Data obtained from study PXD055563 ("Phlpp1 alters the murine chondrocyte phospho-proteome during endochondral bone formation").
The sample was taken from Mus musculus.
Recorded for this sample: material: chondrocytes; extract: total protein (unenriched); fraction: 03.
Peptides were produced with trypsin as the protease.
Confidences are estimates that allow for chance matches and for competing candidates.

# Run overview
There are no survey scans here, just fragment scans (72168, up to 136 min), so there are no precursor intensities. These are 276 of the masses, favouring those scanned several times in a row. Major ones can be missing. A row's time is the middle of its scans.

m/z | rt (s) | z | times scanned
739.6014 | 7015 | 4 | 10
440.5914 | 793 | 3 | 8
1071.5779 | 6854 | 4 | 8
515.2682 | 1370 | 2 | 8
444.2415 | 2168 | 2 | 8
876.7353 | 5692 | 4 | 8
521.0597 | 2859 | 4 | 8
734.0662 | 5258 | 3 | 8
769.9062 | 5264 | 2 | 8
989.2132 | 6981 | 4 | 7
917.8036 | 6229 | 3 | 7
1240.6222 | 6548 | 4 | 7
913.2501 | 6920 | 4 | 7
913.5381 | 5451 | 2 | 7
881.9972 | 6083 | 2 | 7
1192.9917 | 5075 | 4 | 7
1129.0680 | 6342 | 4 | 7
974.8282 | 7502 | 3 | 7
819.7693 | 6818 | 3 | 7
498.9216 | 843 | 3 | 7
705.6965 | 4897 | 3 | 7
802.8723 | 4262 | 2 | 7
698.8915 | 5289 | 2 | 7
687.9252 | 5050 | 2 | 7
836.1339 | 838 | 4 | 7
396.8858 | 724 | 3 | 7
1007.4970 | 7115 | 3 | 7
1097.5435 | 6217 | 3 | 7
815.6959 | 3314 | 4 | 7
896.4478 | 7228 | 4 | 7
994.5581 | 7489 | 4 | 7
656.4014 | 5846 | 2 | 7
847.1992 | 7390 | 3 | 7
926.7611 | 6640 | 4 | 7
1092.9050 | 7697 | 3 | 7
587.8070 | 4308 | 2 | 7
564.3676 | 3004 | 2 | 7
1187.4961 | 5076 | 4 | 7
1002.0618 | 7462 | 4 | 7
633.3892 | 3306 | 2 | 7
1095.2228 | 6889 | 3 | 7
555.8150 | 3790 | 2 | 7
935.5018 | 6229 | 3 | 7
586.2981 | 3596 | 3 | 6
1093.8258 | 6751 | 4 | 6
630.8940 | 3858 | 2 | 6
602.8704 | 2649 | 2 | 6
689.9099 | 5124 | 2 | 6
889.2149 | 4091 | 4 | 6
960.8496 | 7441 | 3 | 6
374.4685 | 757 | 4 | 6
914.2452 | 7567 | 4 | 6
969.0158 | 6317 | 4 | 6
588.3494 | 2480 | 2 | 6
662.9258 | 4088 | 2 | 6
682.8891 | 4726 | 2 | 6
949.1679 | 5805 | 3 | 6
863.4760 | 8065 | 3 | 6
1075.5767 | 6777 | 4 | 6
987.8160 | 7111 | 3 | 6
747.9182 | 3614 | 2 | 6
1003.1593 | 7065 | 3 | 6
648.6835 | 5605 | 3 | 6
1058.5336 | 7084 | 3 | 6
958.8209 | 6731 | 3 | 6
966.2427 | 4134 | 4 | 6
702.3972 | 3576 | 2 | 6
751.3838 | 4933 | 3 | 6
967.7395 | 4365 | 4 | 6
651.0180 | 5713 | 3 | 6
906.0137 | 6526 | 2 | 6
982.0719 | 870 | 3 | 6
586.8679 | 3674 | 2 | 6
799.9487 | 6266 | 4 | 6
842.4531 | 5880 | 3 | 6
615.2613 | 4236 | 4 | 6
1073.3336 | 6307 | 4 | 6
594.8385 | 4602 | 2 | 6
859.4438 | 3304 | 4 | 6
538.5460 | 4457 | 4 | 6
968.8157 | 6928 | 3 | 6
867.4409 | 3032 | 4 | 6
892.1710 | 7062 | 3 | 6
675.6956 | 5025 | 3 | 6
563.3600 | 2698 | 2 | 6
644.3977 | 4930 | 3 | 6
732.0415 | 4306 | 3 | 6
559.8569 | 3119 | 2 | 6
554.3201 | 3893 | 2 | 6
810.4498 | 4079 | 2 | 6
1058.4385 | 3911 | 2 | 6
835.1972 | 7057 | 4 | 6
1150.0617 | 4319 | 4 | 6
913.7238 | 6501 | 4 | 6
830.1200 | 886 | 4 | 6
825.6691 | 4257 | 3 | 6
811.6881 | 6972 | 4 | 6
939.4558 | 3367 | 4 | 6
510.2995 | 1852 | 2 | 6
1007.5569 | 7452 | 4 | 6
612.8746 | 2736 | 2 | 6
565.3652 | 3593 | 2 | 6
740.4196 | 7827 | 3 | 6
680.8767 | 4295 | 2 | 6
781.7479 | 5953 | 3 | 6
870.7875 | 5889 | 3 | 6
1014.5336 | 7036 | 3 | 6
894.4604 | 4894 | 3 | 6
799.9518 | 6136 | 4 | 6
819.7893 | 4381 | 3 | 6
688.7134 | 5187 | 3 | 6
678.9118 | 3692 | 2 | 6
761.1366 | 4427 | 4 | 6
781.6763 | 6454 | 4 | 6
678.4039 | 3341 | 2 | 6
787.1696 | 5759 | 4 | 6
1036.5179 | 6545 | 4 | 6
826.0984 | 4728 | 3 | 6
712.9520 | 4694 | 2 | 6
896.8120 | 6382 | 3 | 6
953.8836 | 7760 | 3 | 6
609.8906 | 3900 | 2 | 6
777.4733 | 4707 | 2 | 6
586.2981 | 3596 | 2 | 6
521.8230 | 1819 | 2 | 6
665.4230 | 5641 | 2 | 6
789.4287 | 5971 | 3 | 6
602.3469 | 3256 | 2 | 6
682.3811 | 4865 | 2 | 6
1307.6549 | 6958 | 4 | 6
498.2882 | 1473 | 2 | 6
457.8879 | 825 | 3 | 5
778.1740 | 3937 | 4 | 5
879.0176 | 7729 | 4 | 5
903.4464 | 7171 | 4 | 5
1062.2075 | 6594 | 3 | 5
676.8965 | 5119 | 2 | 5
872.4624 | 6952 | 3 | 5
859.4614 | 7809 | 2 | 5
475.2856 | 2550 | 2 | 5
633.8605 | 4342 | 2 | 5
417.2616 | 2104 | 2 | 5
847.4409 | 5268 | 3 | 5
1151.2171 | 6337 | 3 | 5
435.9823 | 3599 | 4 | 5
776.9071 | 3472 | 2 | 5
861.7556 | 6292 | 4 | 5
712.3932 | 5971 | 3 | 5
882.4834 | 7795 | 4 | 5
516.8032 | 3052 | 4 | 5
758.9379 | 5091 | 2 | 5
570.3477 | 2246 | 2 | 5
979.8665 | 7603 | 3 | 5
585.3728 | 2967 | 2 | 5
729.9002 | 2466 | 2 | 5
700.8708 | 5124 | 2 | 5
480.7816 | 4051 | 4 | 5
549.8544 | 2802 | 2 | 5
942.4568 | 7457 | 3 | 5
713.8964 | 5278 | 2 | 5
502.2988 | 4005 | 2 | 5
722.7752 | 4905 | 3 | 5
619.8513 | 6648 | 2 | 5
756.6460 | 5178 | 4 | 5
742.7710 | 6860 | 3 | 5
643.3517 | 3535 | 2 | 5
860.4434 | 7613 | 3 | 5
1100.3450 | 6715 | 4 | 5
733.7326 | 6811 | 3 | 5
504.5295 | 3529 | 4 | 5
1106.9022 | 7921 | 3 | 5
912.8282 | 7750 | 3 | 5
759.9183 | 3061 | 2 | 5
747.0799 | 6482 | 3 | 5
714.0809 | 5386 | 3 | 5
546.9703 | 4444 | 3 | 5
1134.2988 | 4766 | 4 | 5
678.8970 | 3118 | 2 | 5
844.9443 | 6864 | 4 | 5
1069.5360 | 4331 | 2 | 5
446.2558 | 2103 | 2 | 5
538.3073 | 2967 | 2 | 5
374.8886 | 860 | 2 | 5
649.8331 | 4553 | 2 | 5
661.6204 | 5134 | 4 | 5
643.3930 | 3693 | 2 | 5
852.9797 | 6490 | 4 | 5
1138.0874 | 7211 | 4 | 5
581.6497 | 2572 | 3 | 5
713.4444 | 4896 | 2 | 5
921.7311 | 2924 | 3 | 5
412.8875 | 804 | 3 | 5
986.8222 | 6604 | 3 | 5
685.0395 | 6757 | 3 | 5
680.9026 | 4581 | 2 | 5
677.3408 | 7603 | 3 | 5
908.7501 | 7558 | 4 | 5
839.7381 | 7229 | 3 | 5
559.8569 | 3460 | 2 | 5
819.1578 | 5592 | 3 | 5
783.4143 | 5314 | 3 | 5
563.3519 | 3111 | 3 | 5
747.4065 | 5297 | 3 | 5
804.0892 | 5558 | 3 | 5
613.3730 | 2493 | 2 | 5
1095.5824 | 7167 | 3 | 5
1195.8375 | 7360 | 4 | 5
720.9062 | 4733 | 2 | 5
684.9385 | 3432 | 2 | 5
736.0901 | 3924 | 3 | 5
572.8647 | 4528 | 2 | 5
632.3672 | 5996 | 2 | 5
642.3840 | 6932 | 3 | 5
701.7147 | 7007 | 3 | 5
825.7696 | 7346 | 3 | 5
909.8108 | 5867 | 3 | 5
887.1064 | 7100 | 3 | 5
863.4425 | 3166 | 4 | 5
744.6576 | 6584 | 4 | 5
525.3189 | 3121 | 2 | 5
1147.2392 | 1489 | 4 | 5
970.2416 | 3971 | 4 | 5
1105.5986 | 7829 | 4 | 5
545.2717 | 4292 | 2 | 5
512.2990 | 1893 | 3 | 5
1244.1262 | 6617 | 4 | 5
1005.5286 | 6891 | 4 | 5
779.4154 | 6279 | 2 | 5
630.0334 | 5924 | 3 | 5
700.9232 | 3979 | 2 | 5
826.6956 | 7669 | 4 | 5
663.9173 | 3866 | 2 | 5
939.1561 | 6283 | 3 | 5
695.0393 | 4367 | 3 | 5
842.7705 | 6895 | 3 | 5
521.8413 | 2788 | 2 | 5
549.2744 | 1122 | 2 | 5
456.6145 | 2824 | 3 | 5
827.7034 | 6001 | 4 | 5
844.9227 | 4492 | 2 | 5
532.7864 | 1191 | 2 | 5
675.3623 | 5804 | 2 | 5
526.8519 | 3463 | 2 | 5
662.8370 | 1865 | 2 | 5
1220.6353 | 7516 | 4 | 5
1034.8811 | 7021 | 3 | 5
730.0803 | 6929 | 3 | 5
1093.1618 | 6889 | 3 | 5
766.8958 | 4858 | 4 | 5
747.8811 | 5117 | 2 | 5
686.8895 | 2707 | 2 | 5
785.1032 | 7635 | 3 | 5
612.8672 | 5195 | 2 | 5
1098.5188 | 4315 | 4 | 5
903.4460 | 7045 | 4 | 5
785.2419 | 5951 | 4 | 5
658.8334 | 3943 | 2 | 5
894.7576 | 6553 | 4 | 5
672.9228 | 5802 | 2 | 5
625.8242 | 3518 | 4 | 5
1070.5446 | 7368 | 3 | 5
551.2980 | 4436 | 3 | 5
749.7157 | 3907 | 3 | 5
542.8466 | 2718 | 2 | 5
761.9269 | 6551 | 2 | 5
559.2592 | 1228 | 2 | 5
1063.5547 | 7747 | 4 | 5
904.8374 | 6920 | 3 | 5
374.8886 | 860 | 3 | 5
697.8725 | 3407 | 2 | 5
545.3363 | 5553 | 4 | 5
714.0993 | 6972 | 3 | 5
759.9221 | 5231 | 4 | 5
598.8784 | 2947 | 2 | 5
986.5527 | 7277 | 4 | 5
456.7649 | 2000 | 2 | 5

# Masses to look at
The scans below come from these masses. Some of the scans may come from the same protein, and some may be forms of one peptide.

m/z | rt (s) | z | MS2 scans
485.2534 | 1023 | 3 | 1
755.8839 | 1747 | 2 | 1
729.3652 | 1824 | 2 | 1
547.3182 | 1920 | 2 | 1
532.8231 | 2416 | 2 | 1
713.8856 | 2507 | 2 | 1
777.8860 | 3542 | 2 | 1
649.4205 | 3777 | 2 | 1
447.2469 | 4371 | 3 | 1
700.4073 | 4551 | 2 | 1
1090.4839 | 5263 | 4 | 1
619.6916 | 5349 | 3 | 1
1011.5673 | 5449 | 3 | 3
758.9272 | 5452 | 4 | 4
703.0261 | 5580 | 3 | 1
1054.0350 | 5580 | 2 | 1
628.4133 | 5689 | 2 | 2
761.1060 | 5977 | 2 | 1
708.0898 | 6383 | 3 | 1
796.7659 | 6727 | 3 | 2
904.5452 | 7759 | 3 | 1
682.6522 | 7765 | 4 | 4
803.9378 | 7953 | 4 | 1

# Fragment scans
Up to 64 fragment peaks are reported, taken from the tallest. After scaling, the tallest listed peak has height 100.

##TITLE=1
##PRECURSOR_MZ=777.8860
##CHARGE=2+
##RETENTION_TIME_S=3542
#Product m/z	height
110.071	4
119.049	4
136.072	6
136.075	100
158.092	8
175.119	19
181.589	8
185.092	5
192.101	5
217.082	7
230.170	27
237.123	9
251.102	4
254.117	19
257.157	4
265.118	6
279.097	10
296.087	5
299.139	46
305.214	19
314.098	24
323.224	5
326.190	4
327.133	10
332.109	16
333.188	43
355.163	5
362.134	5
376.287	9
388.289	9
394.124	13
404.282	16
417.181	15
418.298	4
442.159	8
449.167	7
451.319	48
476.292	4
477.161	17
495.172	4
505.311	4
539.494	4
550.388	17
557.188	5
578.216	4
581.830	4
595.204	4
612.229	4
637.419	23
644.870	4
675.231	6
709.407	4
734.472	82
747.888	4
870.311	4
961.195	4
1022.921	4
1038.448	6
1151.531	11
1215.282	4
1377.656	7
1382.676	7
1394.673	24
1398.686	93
Putative IDs:
1. YYDDTYPSVK[TMTpro] (0.99)
Source protein: Coatomer subunit zeta-1 (Copz1, P61924)
Peak labels:
m/z 136.075: Imm-Y
m/z 734.472: y(4)
m/z 451.319: y(1)
m/z 299.139: a(2)
m/z 314.098: int DDT-18
m/z 637.419: y(3)
m/z 305.214: intact tag
m/z 550.388: y(2)
m/z 332.109: int DDT
m/z 394.124: int YDD
m/z 327.133: b(2)
m/z 442.159: b(3)
m/z 557.188: b(4)
m/z 495.172: int YDDT

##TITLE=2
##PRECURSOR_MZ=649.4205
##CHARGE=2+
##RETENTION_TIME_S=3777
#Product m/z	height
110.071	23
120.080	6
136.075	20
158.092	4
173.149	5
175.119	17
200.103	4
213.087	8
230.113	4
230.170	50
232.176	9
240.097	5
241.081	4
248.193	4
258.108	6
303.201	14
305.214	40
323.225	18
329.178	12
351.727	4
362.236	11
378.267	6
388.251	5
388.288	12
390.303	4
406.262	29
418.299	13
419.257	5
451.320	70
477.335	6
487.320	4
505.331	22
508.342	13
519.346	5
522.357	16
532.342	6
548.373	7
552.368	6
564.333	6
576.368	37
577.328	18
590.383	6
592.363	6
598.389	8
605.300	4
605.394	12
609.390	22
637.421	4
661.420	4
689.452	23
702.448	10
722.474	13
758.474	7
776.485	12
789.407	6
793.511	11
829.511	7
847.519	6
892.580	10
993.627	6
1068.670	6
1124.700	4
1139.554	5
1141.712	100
Putative IDs:
1. [TMTpro]-TVALSAK[TMTpro] (0.99)
Source protein: Probable E3 ubiquitin-protein ligase IRF2BPL (Irf2bpl, Q8K3X4)
Peak labels:
m/z 451.320: y(1)
m/z 305.214: intact tag
m/z 576.368: b(3)
m/z 406.262: b(1)
m/z 689.452: b(4)
m/z 505.331: b(2)
m/z 609.390: y(3)
m/z 522.357: y(2)
m/z 722.474: y(4)
m/z 776.485: b(5)
m/z 793.511: y(5)
m/z 892.580: y(6)
m/z 548.373: a(3)
m/z 829.511: b(6)-18
m/z 758.474: b(5)-18
m/z 477.335: a(2)
m/z 378.267: a(1)
m/z 847.519: b(6)
m/z 592.363: y(3)-17
m/z 388.251: y(5)-18^2
m/z 487.320: b(2)-18
Likely also present: [TMTpro]-GGGTPDANSLAPPGK[TMTpro], 3+, precursor 649.70. Ions: b(2) 419.257, y(2) 508.342, b(4) 577.328, y(3) 605.394, y(4) 702.448, b(6) 789.407

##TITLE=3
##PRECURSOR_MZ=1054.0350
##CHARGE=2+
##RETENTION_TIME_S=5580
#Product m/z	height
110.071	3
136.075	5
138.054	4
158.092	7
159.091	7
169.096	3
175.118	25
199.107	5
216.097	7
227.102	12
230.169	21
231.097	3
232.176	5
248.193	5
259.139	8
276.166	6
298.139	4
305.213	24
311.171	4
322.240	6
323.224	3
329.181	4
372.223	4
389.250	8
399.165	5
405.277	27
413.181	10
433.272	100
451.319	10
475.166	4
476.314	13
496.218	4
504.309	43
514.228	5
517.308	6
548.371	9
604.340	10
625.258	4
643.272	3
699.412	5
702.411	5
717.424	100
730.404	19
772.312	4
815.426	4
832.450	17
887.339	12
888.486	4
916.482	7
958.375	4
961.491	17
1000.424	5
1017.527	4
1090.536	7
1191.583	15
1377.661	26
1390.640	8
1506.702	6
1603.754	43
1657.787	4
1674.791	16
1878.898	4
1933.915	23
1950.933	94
Putative IDs:
1. [TMTpro]-QAPEWTEEDLSQLTR (0.99)
Source protein: DnaJ homolog subfamily C member 1 (Dnajc1, Q61712)
Peak labels:
m/z 717.424: y(6)
m/z 433.272: b(1)
m/z 1603.754: y(13)
m/z 504.309: b(2)
m/z 405.277: a(1)
m/z 1377.661: y(11)
m/z 175.118: y(1)
m/z 305.213: intact tag
m/z 730.404: b(4)
m/z 832.450: y(7)
m/z 961.491: y(8)
m/z 1674.791: y(14)
m/z 1191.583: y(10)
m/z 476.314: a(2)
m/z 227.102: int PE
m/z 413.181: int PEW
m/z 604.340: y(5)
m/z 259.139: y(2)-17
m/z 1390.640: b(9)
m/z 389.250: y(3)
m/z 916.482: b(5)
m/z 159.091: Imm-W
m/z 1090.536: y(9)
m/z 216.097: int SQ
m/z 158.092: y(1)-17
m/z 517.308: y(4)
m/z 276.166: y(2)
m/z 1506.702: y(12)
m/z 699.412: y(6)-18
m/z 199.107: int PE-28
m/z 702.411: a(4)
m/z 514.228: int PEWT
m/z 475.166: int TEED
m/z 1017.527: b(6)
m/z 888.486: a(5)
m/z 311.171: int LSQ-18
m/z 815.426: y(7)-17
m/z 329.181: int LSQ
m/z 372.223: y(3)-17
m/z 772.312: int PEWTEE
m/z 298.139: int APE
m/z 643.272: int PEWTE
m/z 169.096: int AP
m/z 231.097: int TE

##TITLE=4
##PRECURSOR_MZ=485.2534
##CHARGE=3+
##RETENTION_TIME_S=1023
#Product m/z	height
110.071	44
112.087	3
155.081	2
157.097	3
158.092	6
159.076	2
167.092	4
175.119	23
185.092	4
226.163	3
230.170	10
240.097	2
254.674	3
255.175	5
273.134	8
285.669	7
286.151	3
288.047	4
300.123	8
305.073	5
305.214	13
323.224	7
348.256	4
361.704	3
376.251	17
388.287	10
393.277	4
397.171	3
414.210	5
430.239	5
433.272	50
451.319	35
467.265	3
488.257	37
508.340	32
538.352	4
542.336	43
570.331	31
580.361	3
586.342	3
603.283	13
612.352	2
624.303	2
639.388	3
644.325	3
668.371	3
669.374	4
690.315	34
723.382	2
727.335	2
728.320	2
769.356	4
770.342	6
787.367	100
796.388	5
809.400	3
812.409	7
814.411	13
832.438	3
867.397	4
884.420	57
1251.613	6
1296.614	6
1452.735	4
Putative IDs:
1. [TMTpro]-AGHPPSDGQQR (0.99)
Source protein: AF4/FMR2 family member 3 (Aff3, P51827)
Peak labels:
m/z 787.367: y(7)
m/z 884.420: y(8)
m/z 433.272: b(2)
m/z 110.071: Imm-H
m/z 542.336: a(3)
m/z 488.257: y(4)
m/z 690.315: y(6)
m/z 570.331: b(3)
m/z 175.119: y(1)
m/z 376.251: b(1)
m/z 305.214: intact tag
m/z 603.283: y(5)
m/z 285.669: b(3)^2
m/z 770.342: y(7)-17
m/z 158.092: y(1)-17
m/z 414.210: y(3)-17
m/z 348.256: a(1)
m/z 769.356: y(7)-18
m/z 867.397: y(8)-17
m/z 185.092: int PS
m/z 397.171: int PPSD
m/z 286.151: y(2)-17
m/z 112.087: Imm-R-17
m/z 157.097: int PS-28

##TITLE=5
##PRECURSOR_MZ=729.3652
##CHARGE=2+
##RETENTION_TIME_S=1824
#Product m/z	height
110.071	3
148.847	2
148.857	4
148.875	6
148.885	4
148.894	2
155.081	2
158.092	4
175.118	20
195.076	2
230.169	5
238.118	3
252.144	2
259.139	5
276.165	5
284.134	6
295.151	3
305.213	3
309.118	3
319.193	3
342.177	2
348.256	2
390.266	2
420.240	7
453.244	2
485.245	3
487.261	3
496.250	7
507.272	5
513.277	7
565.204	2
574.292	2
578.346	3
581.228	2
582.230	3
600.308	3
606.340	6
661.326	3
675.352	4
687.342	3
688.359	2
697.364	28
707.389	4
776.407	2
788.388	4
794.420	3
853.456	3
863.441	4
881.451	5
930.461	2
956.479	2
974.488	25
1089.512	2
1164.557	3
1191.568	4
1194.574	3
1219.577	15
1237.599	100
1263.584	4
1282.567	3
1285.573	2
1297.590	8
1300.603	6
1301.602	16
Putative IDs:
1. [TMTpro]-DSVTSSPGM[Oxidation]TR (0.98)
Source protein: DnaJ homolog subfamily C member 1 (Dnajc1, Q61712)
Peak labels:
m/z 697.364: parent-64^2
m/z 974.488: y(10)-64
m/z 175.118: y(1)
m/z 513.277: y(5)-64
m/z 420.240: b(1)
m/z 606.340: b(3)
m/z 259.139: y(2)-17
m/z 507.272: b(2)
m/z 881.451: b(6)
m/z 276.165: y(2)
m/z 788.388: y(8)-64
m/z 863.441: b(6)-18
m/z 158.092: y(1)-17
m/z 707.389: b(4)
m/z 578.346: a(3)
m/z 794.420: b(5)
m/z 687.342: y(7)-64
m/z 600.308: y(6)-64
m/z 305.213: intact tag
m/z 853.456: a(6)
m/z 1164.557: b(9)-18
m/z 776.407: b(5)-18

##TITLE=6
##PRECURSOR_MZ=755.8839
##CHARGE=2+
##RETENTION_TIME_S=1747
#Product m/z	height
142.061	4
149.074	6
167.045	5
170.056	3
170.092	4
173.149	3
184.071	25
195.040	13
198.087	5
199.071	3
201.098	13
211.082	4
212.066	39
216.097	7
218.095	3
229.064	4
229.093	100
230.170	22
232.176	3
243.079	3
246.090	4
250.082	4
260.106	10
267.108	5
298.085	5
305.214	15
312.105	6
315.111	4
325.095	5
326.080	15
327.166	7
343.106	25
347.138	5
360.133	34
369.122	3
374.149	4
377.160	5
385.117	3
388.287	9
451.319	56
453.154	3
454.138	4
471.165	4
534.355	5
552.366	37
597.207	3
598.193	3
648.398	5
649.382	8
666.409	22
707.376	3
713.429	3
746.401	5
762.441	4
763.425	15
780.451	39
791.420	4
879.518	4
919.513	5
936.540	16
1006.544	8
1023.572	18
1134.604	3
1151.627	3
Putative IDs:
1. NNMQSGVNNTK[TMTpro] (0.99)
Source protein: NADH dehydrogenase [ubiquinone] iron-sulfur protein 4, mitochondrial (Ndufs4, Q9CXZ1)
Peak labels:
m/z 229.093: b(2)
m/z 451.319: y(1)
m/z 212.066: b(2)-17
m/z 780.451: y(4)
m/z 552.366: y(2)
m/z 360.133: b(3)
m/z 343.106: b(3)-17
m/z 666.409: y(3)
m/z 1023.572: y(7)
m/z 936.540: y(6)
m/z 763.425: y(4)-17
m/z 305.214: intact tag
m/z 201.098: a(2)
m/z 260.106: int MQ
m/z 1006.544: y(7)-17
m/z 649.382: y(3)-17
m/z 216.097: int QS
m/z 534.355: y(2)-18
m/z 919.513: y(6)-17
m/z 347.138: int MQS
m/z 648.398: y(3)-18
m/z 198.087: int QS-18
m/z 211.082: b(2)-18
m/z 879.518: y(5)
m/z 471.165: b(4)-17
m/z 374.149: int NMQ
m/z 762.441: y(4)-18
m/z 246.090: int NM
m/z 218.095: int NM-28
m/z 1134.604: y(8)-17
m/z 1151.627: y(8)

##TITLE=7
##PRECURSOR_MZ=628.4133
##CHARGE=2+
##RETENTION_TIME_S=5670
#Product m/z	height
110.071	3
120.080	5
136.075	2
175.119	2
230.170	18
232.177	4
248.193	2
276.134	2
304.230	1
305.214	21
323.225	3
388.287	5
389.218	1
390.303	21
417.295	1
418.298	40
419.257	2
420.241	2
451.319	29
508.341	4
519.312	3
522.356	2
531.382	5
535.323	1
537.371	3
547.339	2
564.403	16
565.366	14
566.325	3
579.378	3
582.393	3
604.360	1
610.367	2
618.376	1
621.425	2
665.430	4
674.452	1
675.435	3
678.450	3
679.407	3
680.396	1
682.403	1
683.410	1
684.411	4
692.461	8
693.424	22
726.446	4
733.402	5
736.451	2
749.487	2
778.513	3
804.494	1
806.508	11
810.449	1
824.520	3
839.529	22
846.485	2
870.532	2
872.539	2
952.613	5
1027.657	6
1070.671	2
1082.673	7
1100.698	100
Putative IDs: none found

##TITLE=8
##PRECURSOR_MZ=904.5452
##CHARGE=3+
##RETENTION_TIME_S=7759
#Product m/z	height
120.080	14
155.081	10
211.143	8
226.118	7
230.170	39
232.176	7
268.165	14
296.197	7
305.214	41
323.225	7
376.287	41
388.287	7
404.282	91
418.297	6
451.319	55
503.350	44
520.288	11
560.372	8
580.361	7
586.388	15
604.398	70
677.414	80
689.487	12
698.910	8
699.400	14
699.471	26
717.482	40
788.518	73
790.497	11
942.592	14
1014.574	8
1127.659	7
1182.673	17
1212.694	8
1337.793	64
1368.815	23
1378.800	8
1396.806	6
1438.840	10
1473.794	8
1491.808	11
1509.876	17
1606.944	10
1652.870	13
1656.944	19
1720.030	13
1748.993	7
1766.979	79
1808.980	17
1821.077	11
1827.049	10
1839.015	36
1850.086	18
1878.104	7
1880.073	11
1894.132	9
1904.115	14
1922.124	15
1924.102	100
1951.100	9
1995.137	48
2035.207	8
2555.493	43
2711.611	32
Putative IDs: no reliable match

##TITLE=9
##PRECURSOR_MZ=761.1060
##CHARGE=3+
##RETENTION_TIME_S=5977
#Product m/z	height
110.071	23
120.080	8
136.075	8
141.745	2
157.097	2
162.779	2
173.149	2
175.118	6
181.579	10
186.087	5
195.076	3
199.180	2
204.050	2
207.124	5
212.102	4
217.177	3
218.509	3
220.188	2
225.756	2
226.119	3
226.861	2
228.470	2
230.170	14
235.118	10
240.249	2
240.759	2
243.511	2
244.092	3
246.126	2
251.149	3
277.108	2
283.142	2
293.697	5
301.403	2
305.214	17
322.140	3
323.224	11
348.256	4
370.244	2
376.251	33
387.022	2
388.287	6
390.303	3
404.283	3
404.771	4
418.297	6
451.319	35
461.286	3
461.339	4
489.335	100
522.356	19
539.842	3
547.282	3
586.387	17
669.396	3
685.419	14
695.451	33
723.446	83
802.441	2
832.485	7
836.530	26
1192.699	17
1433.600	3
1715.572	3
Putative IDs:
1. [TMTpro]-ALPHLIQDAGQFYAK[TMTpro] selected as M+1 (0.99)
Source protein: DnaJ homolog subfamily C member 1 (Dnajc1, Q61712)
Peak labels:
m/z 489.335: b(2)
m/z 723.446: b(4)
m/z 451.319: y(1)
m/z 376.251: b(1)
m/z 695.451: a(4)
m/z 836.530: b(5)
m/z 110.071: Imm-H
m/z 522.356: y(2)
m/z 1192.699: b(8)
m/z 586.387: b(3)
m/z 305.214: intact tag
m/z 685.419: y(3)
m/z 235.118: int PH
m/z 120.080: Imm-F
m/z 136.075: Imm-Y
m/z 832.485: y(4)
m/z 186.087: int GQ
m/z 207.124: int PH-28
m/z 461.339: a(2)
m/z 348.256: a(1)
m/z 244.092: int QD
m/z 251.149: int HL
m/z 461.286: int LPHL

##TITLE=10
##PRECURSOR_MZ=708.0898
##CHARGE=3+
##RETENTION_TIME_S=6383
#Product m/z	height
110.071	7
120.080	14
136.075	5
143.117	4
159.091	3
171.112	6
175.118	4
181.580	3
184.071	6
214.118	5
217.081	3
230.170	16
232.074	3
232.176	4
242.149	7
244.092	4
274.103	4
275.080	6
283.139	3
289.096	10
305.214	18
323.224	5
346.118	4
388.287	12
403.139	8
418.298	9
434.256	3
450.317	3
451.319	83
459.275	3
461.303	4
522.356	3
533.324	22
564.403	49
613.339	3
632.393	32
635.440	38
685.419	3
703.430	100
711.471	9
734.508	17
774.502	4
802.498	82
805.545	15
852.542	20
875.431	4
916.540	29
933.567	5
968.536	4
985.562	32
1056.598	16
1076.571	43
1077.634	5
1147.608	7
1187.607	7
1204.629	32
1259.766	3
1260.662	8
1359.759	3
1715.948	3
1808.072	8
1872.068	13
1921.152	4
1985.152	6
Putative IDs:
1. [TMTpro]-IDVAVNC[Carbamidomethyl]AGIAVAIK[TMTpro] (0.99)
Source protein: 3-hydroxyacyl-CoA dehydrogenase type-2 (Hsd17b10, A2AFQ2)
Peak labels:
m/z 703.430: b(4)
m/z 451.319: y(1)
m/z 802.498: b(5)
m/z 564.403: y(2)
m/z 1076.571: b(7)
m/z 635.440: y(3)
m/z 1204.629: b(9)
m/z 632.393: b(3)
m/z 916.540: b(6)
m/z 533.324: b(2)
m/z 305.214: intact tag
m/z 734.508: y(4)
m/z 805.545: y(5)
m/z 289.096: int C[Carbamidomethyl]AG
m/z 418.298: b(1)
m/z 403.139: int NC[Carbamidomethyl]AG
m/z 1187.607: b(9)-17
m/z 1147.608: b(8)
m/z 242.149: int AGI
m/z 275.080: int NC[Carbamidomethyl]
m/z 171.112: int VA
m/z 214.118: int VN
m/z 143.117: int VA-28
m/z 774.502: a(5)
m/z 346.118: int NC[Carbamidomethyl]A
m/z 685.419: b(4)-18
m/z 232.074: int C[Carbamidomethyl]A

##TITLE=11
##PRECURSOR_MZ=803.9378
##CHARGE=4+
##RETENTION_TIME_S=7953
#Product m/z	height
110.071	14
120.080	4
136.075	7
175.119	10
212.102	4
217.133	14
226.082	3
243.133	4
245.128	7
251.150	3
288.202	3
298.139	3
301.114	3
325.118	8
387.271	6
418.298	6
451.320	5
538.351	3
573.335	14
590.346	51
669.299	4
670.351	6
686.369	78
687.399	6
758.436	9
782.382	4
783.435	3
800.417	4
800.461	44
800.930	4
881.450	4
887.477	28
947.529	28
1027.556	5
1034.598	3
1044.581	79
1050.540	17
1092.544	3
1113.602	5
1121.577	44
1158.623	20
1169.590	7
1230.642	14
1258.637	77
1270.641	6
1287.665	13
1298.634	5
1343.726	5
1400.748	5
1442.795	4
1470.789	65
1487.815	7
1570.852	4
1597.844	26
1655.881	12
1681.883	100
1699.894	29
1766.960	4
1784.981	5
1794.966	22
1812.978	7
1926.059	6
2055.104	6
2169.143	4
Putative IDs:
1. [TMTpro]-LGDPAEYAHLVQTIIENPFLNGEVIR (0.99)
Source protein: 3-hydroxyacyl-CoA dehydrogenase type-2 (Hsd17b10, A2AFQ2)
Peak labels:
m/z 1681.883: b(13)-18
m/z 1044.581: y(9)
m/z 686.369: b(10)^2
m/z 1258.637: b(9)
m/z 1470.789: b(11)
m/z 590.346: b(3)
m/z 1121.577: b(8)
m/z 800.461: y(7)
m/z 1699.894: b(13)
m/z 887.477: b(6)
m/z 947.529: y(8)
m/z 1597.844: y(14)-17
m/z 1794.966: b(14)-18
m/z 1158.623: y(10)
m/z 1050.540: b(7)
m/z 110.071: Imm-H
m/z 1230.642: a(9)
m/z 573.335: y(5)
m/z 217.133: int PF-28
m/z 1287.665: y(11)
m/z 175.119: y(1)
m/z 758.436: b(5)
m/z 1812.978: b(14)
m/z 136.075: Imm-Y
m/z 245.128: int PF
m/z 387.271: y(3)
m/z 670.351: y(6)-17
m/z 1926.059: b(15)
m/z 418.298: b(1)
m/z 2055.104: b(16)
m/z 687.399: b(4)
m/z 1270.641: y(11)-17
m/z 1784.981: a(14)
m/z 1400.748: y(12)
m/z 1027.556: y(9)-17
m/z 669.299: int PAEYAH
m/z 2169.143: b(17)
m/z 1442.795: a(11)
m/z 243.133: int IE
m/z 120.080: Imm-F
m/z 212.102: int NP
m/z 783.435: y(7)-17
m/z 301.114: int NGE
m/z 251.150: int HL
m/z 298.139: int PAE
m/z 288.202: y(2)

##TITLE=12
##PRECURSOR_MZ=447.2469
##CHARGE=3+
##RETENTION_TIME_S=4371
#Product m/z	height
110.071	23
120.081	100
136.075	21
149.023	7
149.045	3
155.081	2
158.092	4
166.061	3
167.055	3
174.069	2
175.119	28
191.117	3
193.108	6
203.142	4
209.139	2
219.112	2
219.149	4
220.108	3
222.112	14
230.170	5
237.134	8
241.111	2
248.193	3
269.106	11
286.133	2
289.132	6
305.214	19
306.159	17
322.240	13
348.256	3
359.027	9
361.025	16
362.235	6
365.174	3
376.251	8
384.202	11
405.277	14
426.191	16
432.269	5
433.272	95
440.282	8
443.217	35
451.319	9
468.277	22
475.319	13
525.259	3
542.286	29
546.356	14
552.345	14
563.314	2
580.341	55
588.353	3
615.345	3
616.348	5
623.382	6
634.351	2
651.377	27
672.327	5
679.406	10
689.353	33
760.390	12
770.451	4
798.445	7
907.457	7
Putative IDs:
1. [TMTpro]-QFAFVHMR (0.99)
Source protein: RNA-binding protein 14 (Rbm14, Q8C2Q3)
Peak labels:
m/z 120.081: Imm-F
m/z 433.272: b(1)
m/z 580.341: b(2)
m/z 443.217: y(3)
m/z 689.353: y(5)
m/z 542.286: y(4)
m/z 175.119: y(1)
m/z 651.377: b(3)
m/z 110.071: Imm-H
m/z 305.214: intact tag
m/z 306.159: y(2)
m/z 426.191: y(3)-17
m/z 405.277: a(1)
m/z 222.112: y(3)^2
m/z 552.345: a(2)
m/z 760.390: y(6)
m/z 384.202: int FVH
m/z 269.106: int HM
m/z 237.134: int VH
m/z 907.457: y(7)
m/z 798.445: b(4)
m/z 289.132: y(2)-17
m/z 623.382: a(3)
m/z 672.327: y(5)-17
m/z 770.451: a(4)
m/z 158.092: y(1)-17
m/z 191.117: int FA-28
m/z 525.259: y(4)-17
m/z 563.314: b(2)-17
m/z 634.351: b(3)-17
m/z 219.112: int FA
m/z 209.139: int VH-28
m/z 241.111: int HM-28

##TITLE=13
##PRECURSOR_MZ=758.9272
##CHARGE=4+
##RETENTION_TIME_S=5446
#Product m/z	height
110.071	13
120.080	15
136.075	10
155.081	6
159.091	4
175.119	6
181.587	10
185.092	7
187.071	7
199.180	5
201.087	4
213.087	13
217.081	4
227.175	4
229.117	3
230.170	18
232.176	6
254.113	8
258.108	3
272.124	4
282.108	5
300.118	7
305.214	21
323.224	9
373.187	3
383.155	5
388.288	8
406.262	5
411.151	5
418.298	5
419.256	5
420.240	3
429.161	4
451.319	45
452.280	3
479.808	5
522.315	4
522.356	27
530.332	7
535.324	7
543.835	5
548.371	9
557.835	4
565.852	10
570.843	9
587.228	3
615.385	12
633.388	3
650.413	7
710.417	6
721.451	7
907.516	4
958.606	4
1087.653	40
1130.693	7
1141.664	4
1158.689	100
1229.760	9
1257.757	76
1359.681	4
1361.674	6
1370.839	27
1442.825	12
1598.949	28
Putative IDs:
1. [TMTpro]-RLVGQGATAVLLDVPDSEGEAQAK[TMTpro] (0.90)
Source protein: 3-hydroxyacyl-CoA dehydrogenase type-2 (Hsd17b10, A2AFQ2)
Peak labels:
m/z 1158.689: b(9)
m/z 1257.757: b(10)
m/z 451.319: y(1)
m/z 1087.653: b(8)
m/z 1598.949: b(13)
m/z 1370.839: b(11)
m/z 522.356: y(2)
m/z 305.214: intact tag
m/z 213.087: int PD
m/z 570.843: b(9)-18^2
m/z 1229.760: a(10)
m/z 300.118: int PDS
m/z 535.324: b(8)-18^2
m/z 187.071: int EG
m/z 721.451: y(4)
m/z 1130.693: a(9)
m/z 185.092: int PD-28
m/z 650.413: y(3)
m/z 282.108: int PDS-18
m/z 199.180: int LL-28
m/z 201.087: int EA
m/z 907.516: y(6)
m/z 429.161: int PDSE
m/z 227.175: int LL
m/z 217.081: int SE
m/z 1141.664: b(9)-17
m/z 258.108: int GEA
m/z 633.388: y(3)-17
m/z 229.117: int LD

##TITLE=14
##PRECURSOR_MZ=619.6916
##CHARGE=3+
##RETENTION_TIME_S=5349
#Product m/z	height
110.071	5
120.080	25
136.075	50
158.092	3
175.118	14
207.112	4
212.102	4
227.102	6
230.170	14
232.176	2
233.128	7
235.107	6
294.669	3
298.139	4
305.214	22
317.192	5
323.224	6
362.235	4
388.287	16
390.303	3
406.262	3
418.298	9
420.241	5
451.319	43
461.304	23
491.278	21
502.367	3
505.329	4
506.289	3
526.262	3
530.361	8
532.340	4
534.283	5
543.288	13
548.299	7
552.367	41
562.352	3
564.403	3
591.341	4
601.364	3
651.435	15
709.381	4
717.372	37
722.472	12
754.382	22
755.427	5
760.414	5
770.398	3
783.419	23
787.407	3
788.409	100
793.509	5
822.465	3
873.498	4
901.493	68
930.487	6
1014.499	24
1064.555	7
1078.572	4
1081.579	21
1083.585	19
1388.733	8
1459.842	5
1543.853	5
Putative IDs:
1. [TMTpro]-GEPEALYAAVTK[TMTpro] (0.99)
Source protein: Intersectin-2 (Itsn2, Q9Z0R6)
Peak labels:
m/z 788.409: b(5)
m/z 901.493: b(6)
m/z 136.075: Imm-Y
m/z 451.319: y(1)
m/z 552.367: y(2)
m/z 717.372: b(4)
m/z 305.214: intact tag
m/z 491.278: b(2)
m/z 651.435: y(3)
m/z 722.472: y(4)
m/z 1388.733: b(11)-18
m/z 1064.555: b(7)
m/z 235.107: int YA
m/z 227.102: int EP
m/z 793.509: y(5)
m/z 760.414: a(5)
m/z 873.498: a(6)
m/z 207.112: int YA-28
m/z 362.235: b(1)
m/z 298.139: int PEA
m/z 770.398: b(5)-18

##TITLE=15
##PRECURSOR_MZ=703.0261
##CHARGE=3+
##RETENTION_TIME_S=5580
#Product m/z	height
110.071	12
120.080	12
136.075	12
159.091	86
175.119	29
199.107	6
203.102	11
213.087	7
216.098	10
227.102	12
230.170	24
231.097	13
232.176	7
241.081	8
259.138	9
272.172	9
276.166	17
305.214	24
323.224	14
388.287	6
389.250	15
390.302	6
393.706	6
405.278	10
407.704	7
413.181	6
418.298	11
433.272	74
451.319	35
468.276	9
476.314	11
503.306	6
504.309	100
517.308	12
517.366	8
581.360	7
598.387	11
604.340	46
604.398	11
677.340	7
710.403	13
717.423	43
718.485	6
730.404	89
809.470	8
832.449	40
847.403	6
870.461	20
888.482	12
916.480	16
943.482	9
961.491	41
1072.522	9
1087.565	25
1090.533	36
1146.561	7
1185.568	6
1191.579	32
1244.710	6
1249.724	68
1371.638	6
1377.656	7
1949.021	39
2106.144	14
Same neutral mass as scan 3, at another charge and at about the same time. Shared peaks include scan 3's y(4), y(5), y(6), y(7), y(8), y(9), y(10) and y(11).
Putative IDs:
1. [TMTpro]-QAPEWTEEDLSQLTR (0.99)
Source protein: DnaJ homolog subfamily C member 1 (Dnajc1, Q61712)
Peak labels:
m/z 504.309: b(2)
m/z 730.404: b(4)
m/z 159.091: Imm-W
m/z 433.272: b(1)
m/z 604.340: y(5)
m/z 717.423: y(6)
m/z 961.491: y(8)
m/z 832.449: y(7)
m/z 1090.533: y(9)
m/z 1191.579: y(10)
m/z 175.119: y(1)
m/z 305.214: intact tag
m/z 276.166: y(2)
m/z 916.480: b(5)
m/z 389.250: y(3)
m/z 231.097: int TE
m/z 888.482: a(5)
m/z 517.308: y(4)
m/z 227.102: int PE
m/z 476.314: a(2)
m/z 203.102: int TE-28
m/z 405.278: a(1)
m/z 216.098: int SQ
m/z 259.138: y(2)-17
m/z 1072.522: y(9)-18
m/z 943.482: y(8)-18
m/z 213.087: int TE-18
m/z 1146.561: b(7)
m/z 1377.656: y(11)
m/z 199.107: int PE-28
m/z 413.181: int PEW

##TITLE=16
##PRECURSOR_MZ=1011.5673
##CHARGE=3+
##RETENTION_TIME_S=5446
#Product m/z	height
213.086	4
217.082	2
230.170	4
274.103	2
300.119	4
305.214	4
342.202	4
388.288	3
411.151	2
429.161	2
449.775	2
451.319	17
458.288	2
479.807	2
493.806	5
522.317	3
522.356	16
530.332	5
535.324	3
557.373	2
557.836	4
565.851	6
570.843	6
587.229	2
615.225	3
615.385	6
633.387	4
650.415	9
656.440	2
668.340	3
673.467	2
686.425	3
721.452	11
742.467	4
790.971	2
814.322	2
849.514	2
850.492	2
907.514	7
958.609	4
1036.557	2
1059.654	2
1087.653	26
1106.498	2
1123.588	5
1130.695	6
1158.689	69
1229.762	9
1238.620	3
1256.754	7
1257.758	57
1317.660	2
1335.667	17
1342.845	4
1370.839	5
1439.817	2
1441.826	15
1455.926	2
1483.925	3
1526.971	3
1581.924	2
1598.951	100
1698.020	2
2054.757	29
The same neutral mass as scan 13, at another charge and at about the same time. Recurring here: scan 13's b(10), b(11), b(13), y(1), y(2), y(3), y(4) and y(6).
Putative IDs:
1. [TMTpro]-RLVGQGATAVLLDVPDSEGEAQAK[TMTpro] (0.99)
Source protein: 3-hydroxyacyl-CoA dehydrogenase type-2 (Hsd17b10, A2AFQ2)
Peak labels:
m/z 1598.951: b(13)
m/z 1158.689: b(9)
m/z 1257.758: b(10)
m/z 1087.653: b(8)
m/z 451.319: y(1)
m/z 1335.667: y(10)
m/z 522.356: y(2)
m/z 721.452: y(4)
m/z 1229.762: a(10)
m/z 650.415: y(3)
m/z 907.514: y(6)
m/z 570.843: b(9)-18^2
m/z 1130.695: a(9)
m/z 1370.839: b(11)
m/z 1123.588: y(8)
m/z 493.806: b(7)^2
m/z 213.086: int PD
m/z 633.387: y(3)-17
m/z 342.202: int LLD
m/z 305.214: intact tag
m/z 1342.845: a(11)
m/z 742.467: b(12)^2
m/z 300.119: int PDS
m/z 1238.620: y(9)
m/z 535.324: b(8)-18^2
m/z 668.340: y(10)^2
m/z 1483.925: b(12)
m/z 615.225: int PDSEGE
m/z 1036.557: y(7)
m/z 449.775: b(6)-17^2
m/z 850.492: y(5)
m/z 557.373: b(2)-17
m/z 1317.660: y(10)-18
m/z 849.514: b(14)^2
m/z 1455.926: a(12)
m/z 458.288: b(6)^2
m/z 1698.020: b(14)
m/z 429.161: int PDSE
m/z 274.103: int SEG
m/z 1059.654: a(8)
m/z 790.971: b(13)-18^2
m/z 656.440: b(3)-17
m/z 673.467: b(3)
m/z 1581.924: b(13)-17
m/z 217.082: int SE

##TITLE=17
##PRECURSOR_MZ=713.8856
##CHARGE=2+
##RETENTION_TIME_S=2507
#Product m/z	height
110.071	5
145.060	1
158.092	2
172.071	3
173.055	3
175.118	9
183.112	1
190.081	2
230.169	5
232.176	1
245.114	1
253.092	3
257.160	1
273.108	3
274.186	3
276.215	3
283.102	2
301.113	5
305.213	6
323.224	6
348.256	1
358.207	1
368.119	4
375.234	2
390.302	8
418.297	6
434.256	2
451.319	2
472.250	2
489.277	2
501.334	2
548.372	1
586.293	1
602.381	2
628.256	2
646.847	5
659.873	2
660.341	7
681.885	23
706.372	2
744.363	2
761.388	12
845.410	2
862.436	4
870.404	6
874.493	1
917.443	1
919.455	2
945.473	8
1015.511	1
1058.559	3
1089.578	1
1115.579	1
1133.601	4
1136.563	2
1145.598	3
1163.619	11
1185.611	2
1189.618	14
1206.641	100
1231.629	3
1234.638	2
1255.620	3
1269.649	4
Putative IDs:
1. [TMTpro]-LM[Oxidation]TTGNNTVR (0.99)
Source protein: Ubiquitin-conjugating enzyme E2 Z (Ube2z, Q3UE37)
Peak labels:
m/z 681.885: parent-64^2
m/z 761.388: y(7)
m/z 175.118: y(1)
m/z 945.473: y(9)-64
m/z 390.302: a(1)
m/z 660.341: y(6)
m/z 418.297: b(1)
m/z 305.213: intact tag
m/z 862.436: y(8)
m/z 274.186: y(2)
m/z 1234.638: b(9)-18
m/z 744.363: y(7)-17
m/z 472.250: y(4)-17
m/z 1136.563: b(8)-17
m/z 158.092: y(1)-17
m/z 375.234: y(3)
m/z 602.381: b(3)-64
m/z 489.277: y(4)
m/z 501.334: b(2)-64
m/z 845.410: y(8)-17
m/z 874.493: b(6)-64
m/z 586.293: y(5)-17
m/z 1089.578: b(8)-64
m/z 257.160: y(2)-17
m/z 358.207: y(3)-17

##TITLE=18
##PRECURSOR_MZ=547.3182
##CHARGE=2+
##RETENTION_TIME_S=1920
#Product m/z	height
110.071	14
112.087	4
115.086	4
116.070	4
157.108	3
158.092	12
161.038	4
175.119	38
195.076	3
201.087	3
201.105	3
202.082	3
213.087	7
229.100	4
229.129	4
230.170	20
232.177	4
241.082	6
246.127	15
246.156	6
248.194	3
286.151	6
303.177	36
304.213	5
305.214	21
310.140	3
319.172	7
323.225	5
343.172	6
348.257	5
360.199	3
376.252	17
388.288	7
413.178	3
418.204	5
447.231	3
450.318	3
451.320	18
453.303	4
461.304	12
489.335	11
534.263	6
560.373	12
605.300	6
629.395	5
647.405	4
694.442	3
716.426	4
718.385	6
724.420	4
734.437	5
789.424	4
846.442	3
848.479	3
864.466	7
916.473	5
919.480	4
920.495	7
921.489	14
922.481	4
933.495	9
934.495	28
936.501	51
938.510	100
Putative IDs:
1. [TMTpro]-ALASSNAR (0.99)
Source protein: Neuroendocrine secretory protein 55 (Gnas, Q9Z0F1)
Peak labels:
m/z 175.119: y(1)
m/z 305.214: intact tag
m/z 376.252: b(1)
m/z 158.092: y(1)-17
m/z 560.373: b(3)
m/z 489.335: b(2)
m/z 605.300: y(6)
m/z 246.156: y(2)
m/z 718.385: y(7)
m/z 534.263: y(5)
m/z 343.172: y(3)-17
m/z 348.257: a(1)
m/z 629.395: b(4)-18
m/z 734.437: b(5)
m/z 647.405: b(4)
m/z 229.129: y(2)-17
m/z 716.426: b(5)-18
m/z 112.087: Imm-R-17
m/z 360.199: y(3)
m/z 848.479: b(6)
m/z 157.108: y(1)-18
m/z 447.231: y(4)

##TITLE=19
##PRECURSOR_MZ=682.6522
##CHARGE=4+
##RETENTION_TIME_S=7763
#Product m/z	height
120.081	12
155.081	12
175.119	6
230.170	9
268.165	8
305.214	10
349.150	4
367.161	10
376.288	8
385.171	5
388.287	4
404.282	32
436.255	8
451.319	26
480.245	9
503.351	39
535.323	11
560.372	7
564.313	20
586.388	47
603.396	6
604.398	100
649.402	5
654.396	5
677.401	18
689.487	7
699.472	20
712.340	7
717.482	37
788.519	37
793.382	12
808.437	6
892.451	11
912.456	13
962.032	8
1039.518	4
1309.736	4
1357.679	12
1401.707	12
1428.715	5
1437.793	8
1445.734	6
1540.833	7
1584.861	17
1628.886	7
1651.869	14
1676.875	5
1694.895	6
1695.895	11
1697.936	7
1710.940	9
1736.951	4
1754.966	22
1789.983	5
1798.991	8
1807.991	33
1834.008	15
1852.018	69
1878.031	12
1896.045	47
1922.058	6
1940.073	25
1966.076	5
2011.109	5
Putative IDs:
1. [TMTpro]-VVTIAPGLFATPLLTTLPEK[TMTpro] with a calcium ion in place of two protons (+37.947 Da); the site is not settled (0.40)
Source protein: 3-hydroxyacyl-CoA dehydrogenase type-2 (Hsd17b10, A2AFQ2), if the peptide is right
Peak labels:
m/z 604.398: b(3)
m/z 586.388: b(3)-18
m/z 503.351: b(2)
m/z 717.482: b(4)
m/z 788.519: b(5)
m/z 404.282: b(1)
m/z 451.319: y(1)
m/z 1940.073: y(15)
m/z 699.472: b(4)-18
m/z 155.081: int PG
m/z 120.081: Imm-F
m/z 305.214: intact tag
m/z 268.165: int PGL
m/z 1437.793: y(10)-17
m/z 376.288: a(1)
m/z 962.032: y(15)-17^2
m/z 689.487: a(4)
m/z 1922.058: y(15)-18
m/z 2011.109: y(16)

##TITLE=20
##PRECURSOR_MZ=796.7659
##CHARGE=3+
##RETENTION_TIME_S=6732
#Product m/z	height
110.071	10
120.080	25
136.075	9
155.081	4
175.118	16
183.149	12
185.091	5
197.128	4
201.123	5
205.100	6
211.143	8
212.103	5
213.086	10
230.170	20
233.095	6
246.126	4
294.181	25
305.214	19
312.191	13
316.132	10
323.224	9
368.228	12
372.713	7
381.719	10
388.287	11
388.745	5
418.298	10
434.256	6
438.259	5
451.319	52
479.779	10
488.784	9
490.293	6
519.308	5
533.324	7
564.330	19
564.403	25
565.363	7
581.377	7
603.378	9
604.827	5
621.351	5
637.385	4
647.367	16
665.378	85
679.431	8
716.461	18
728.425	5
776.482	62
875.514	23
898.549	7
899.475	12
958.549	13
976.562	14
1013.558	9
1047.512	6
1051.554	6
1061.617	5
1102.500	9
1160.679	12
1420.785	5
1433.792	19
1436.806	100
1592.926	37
Putative IDs:
1. [TMTpro]-STATPLTMTMC[Carbamidomethyl]LPDLK[TMTpro] (0.99)
Source protein: GDP-fucose protein O-fucosyltransferase 1 (Pofut1, Q91ZW2)
Peak labels:
m/z 665.378: b(4)
m/z 776.482: y(4)
m/z 451.319: y(1)
m/z 294.181: int TPL-18
m/z 564.403: y(2)
m/z 875.514: b(6)
m/z 305.214: intact tag
m/z 564.330: b(3)
m/z 647.367: b(4)-18
m/z 976.562: b(7)
m/z 312.191: int TPL
m/z 958.549: b(7)-18
m/z 679.431: y(3)
m/z 388.745: y(4)^2
m/z 637.385: a(4)
Likely also present: [TMTpro]-EVYGFLPVPLR, 2+, precursor 797.47. Ions: y(1) 175.118, b(2) 533.324, y(5) 581.377, y(8) 898.549, b(6) 1013.558, y(9) 1061.617, y(10) 1160.679

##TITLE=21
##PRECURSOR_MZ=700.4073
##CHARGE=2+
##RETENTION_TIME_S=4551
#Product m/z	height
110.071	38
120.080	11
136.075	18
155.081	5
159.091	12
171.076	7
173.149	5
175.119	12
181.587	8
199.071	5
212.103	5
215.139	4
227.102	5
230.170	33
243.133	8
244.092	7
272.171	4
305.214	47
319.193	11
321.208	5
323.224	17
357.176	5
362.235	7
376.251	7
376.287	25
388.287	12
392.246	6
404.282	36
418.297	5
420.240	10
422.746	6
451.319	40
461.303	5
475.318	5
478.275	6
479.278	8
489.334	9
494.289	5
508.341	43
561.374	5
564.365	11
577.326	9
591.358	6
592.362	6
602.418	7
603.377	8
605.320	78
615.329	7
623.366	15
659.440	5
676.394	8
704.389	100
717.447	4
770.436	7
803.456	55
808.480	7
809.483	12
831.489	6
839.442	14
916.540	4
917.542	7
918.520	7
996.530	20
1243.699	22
Putative IDs:
1. [TMTpro]-VPEFDGK[TMTpro] (0.75)
Source protein: [Pyruvate dehydrogenase [acetyl-transferring]]-phosphatase 1, mitochondrial (Pdp1, Q3UV70), if the peptide is right
Peak labels:
m/z 305.214: intact tag
m/z 508.341: y(2)
m/z 451.319: y(1)
m/z 404.282: b(1)
m/z 376.287: a(1)
m/z 996.530: y(6)
m/z 623.366: y(3)
m/z 120.080: Imm-F
m/z 770.436: y(4)
Likely also present: [TMTpro]-DGQVVLENVSEDGK[TMTpro], 3+, precursor 699.71. Ions: b(3) 605.320, b(4) 704.389, b(5) 803.456, y(5) 839.442, b(6) 916.540

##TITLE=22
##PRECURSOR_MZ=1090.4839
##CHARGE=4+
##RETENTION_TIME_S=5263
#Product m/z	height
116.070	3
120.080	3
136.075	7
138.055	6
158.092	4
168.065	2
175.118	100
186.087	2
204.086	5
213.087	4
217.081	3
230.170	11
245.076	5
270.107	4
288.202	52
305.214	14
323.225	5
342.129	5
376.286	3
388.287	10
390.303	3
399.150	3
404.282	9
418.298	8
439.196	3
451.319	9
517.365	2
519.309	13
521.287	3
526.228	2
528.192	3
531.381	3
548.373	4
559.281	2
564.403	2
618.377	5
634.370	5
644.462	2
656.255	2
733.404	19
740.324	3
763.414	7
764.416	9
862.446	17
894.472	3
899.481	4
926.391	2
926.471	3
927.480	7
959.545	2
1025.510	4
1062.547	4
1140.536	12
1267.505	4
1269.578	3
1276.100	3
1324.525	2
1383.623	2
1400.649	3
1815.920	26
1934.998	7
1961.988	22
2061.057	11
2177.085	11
Putative IDs:
1. [TMTpro]-VDVDEYDENK[TMTpro]FVDEEDGGDGQAGPDEGEVDSC[Trioxidation]LR (0.90)
Source protein: Actin-related protein 2/3 complex subunit 5 (Arpc5, Q9CPW4)
Peak labels:
m/z 175.118: y(1)
m/z 288.202: y(2)
m/z 1815.920: b(10)
m/z 733.404: b(4)
m/z 862.446: b(5)
m/z 305.214: intact tag
m/z 519.309: b(2)
m/z 1140.536: b(7)
m/z 2177.085: b(13)
m/z 404.282: b(1)
m/z 136.075: Imm-Y
m/z 245.076: int DE
m/z 618.377: b(3)
m/z 342.129: int PDE
m/z 213.087: int PD
m/z 1025.510: b(6)
m/z 1267.505: y(11)
m/z 270.107: int GPD
m/z 158.092: y(1)-17
m/z 217.081: int DE-28
m/z 439.196: y(3)
m/z 399.150: int GPDE
m/z 376.286: a(1)
m/z 528.192: int PDEGE
m/z 1269.578: b(8)
m/z 120.080: Imm-F
m/z 740.324: y(6)
m/z 1383.623: b(9)
m/z 186.087: int GQ
m/z 526.228: y(4)
m/z 926.391: y(8)
m/z 1324.525: y(12)

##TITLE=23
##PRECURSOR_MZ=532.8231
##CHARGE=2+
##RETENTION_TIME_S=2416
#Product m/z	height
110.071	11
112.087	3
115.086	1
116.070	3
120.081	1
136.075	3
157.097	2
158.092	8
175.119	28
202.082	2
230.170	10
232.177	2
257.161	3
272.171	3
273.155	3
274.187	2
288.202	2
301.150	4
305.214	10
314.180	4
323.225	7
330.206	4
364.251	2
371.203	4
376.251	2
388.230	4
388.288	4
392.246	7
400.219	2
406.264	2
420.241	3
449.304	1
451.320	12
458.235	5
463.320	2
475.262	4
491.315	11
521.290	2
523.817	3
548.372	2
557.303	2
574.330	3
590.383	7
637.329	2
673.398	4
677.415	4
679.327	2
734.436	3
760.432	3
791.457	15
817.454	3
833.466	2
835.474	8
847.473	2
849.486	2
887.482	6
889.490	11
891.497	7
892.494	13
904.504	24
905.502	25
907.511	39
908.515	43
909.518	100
Putative IDs:
1. [TMTpro]-SVVSGGVR (0.99)
Source protein: Nucleolar protein 11 (Nol11, Q8BJW5)
Peak labels:
m/z 175.119: y(1)
m/z 791.457: b(6)
m/z 491.315: b(2)
m/z 305.214: intact tag
m/z 158.092: y(1)-17
m/z 392.246: b(1)
m/z 590.383: b(3)
m/z 458.235: y(5)-17
m/z 371.203: y(4)-17
m/z 475.262: y(5)
m/z 677.415: b(4)
m/z 673.398: y(7)
m/z 388.230: y(4)
m/z 314.180: y(3)-17
m/z 301.150: int VSGG
m/z 734.436: b(5)
m/z 523.817: parent-18^2
m/z 257.161: y(2)-17
m/z 574.330: y(6)
m/z 112.087: Imm-R-17
m/z 557.303: y(6)-17
m/z 202.082: int SGG
m/z 463.320: a(2)
m/z 274.187: y(2)
m/z 364.251: a(1)

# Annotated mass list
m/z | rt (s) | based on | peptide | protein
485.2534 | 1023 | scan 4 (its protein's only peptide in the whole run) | [TMTpro]-AGHPPSDGQQR | Aff3 (rests on one peptide)
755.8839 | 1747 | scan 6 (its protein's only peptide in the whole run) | NNMQSGVNNTK[TMTpro] | Ndufs4 (rests on one peptide)
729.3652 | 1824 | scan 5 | [TMTpro]-DSVTSSPGM[Oxidation]TR | Dnajc1
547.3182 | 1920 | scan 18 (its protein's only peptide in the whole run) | [TMTpro]-ALASSNAR | Gnas (rests on one peptide)
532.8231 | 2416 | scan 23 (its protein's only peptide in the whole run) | [TMTpro]-SVVSGGVR | Nol11 (rests on one peptide)
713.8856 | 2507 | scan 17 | [TMTpro]-LM[Oxidation]TTGNNTVR | Ube2z
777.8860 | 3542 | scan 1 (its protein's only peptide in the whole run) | YYDDTYPSVK[TMTpro] | Copz1 (rests on one peptide)
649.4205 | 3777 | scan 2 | [TMTpro]-TVALSAK[TMTpro] | Irf2bpl
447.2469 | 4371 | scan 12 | [TMTpro]-QFAFVHMR | Rbm14
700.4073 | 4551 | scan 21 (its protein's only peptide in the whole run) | [TMTpro]-VPEFDGK[TMTpro] (uncertain) | Pdp1, if the peptide is right (rests on one peptide)
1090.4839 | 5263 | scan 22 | [TMTpro]-VDVDEYDENK[TMTpro]FVDEEDGGDGQAGPDEGEVDSC[Trioxidation]LR | Arpc5
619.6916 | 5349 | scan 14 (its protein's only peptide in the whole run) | [TMTpro]-GEPEALYAAVTK[TMTpro] | Itsn2 (rests on one peptide)
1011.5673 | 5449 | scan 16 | [TMTpro]-RLVGQGATAVLLDVPDSEGEAQAK[TMTpro] | Hsd17b10
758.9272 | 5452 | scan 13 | [TMTpro]-RLVGQGATAVLLDVPDSEGEAQAK[TMTpro] | Hsd17b10
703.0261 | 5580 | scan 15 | [TMTpro]-QAPEWTEEDLSQLTR | Dnajc1
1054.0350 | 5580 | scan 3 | [TMTpro]-QAPEWTEEDLSQLTR | Dnajc1
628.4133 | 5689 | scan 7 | unlabelled | -
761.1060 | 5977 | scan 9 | [TMTpro]-ALPHLIQDAGQFYAK[TMTpro] selected as M+1 | Dnajc1
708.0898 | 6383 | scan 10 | [TMTpro]-IDVAVNC[Carbamidomethyl]AGIAVAIK[TMTpro] | Hsd17b10
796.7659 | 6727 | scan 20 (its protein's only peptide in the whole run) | [TMTpro]-STATPLTMTMC[Carbamidomethyl]LPDLK[TMTpro] | Pofut1 (rests on one peptide)
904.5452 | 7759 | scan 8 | unlabelled | -
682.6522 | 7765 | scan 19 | [TMTpro]-VVTIAPGLFATPLLTTLPEK[TMTpro] and a calcium ion in place of two protons (+37.947 Da), position not fixed by the fragments (only a guess) | Hsd17b10, if the peptide is right
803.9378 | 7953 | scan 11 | [TMTpro]-LGDPAEYAHLVQTIIENPFLNGEVIR | Hsd17b10

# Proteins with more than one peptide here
- Scans 3, 5, 9 and 15: 3 peptides of DnaJ homolog subfamily C member 1 (Dnajc1, Q61712). These scans cover residues 233-247, 324-338 and 374-384 of its 552 residues.
- Scans 10, 11, 13 and 16: 3 peptides of 3-hydroxyacyl-CoA dehydrogenase type-2 (Hsd17b10, A2AFQ2). These scans cover residues 29-52, 85-99 and 237-262 of its 271 residues. Scan 19 may belong here too.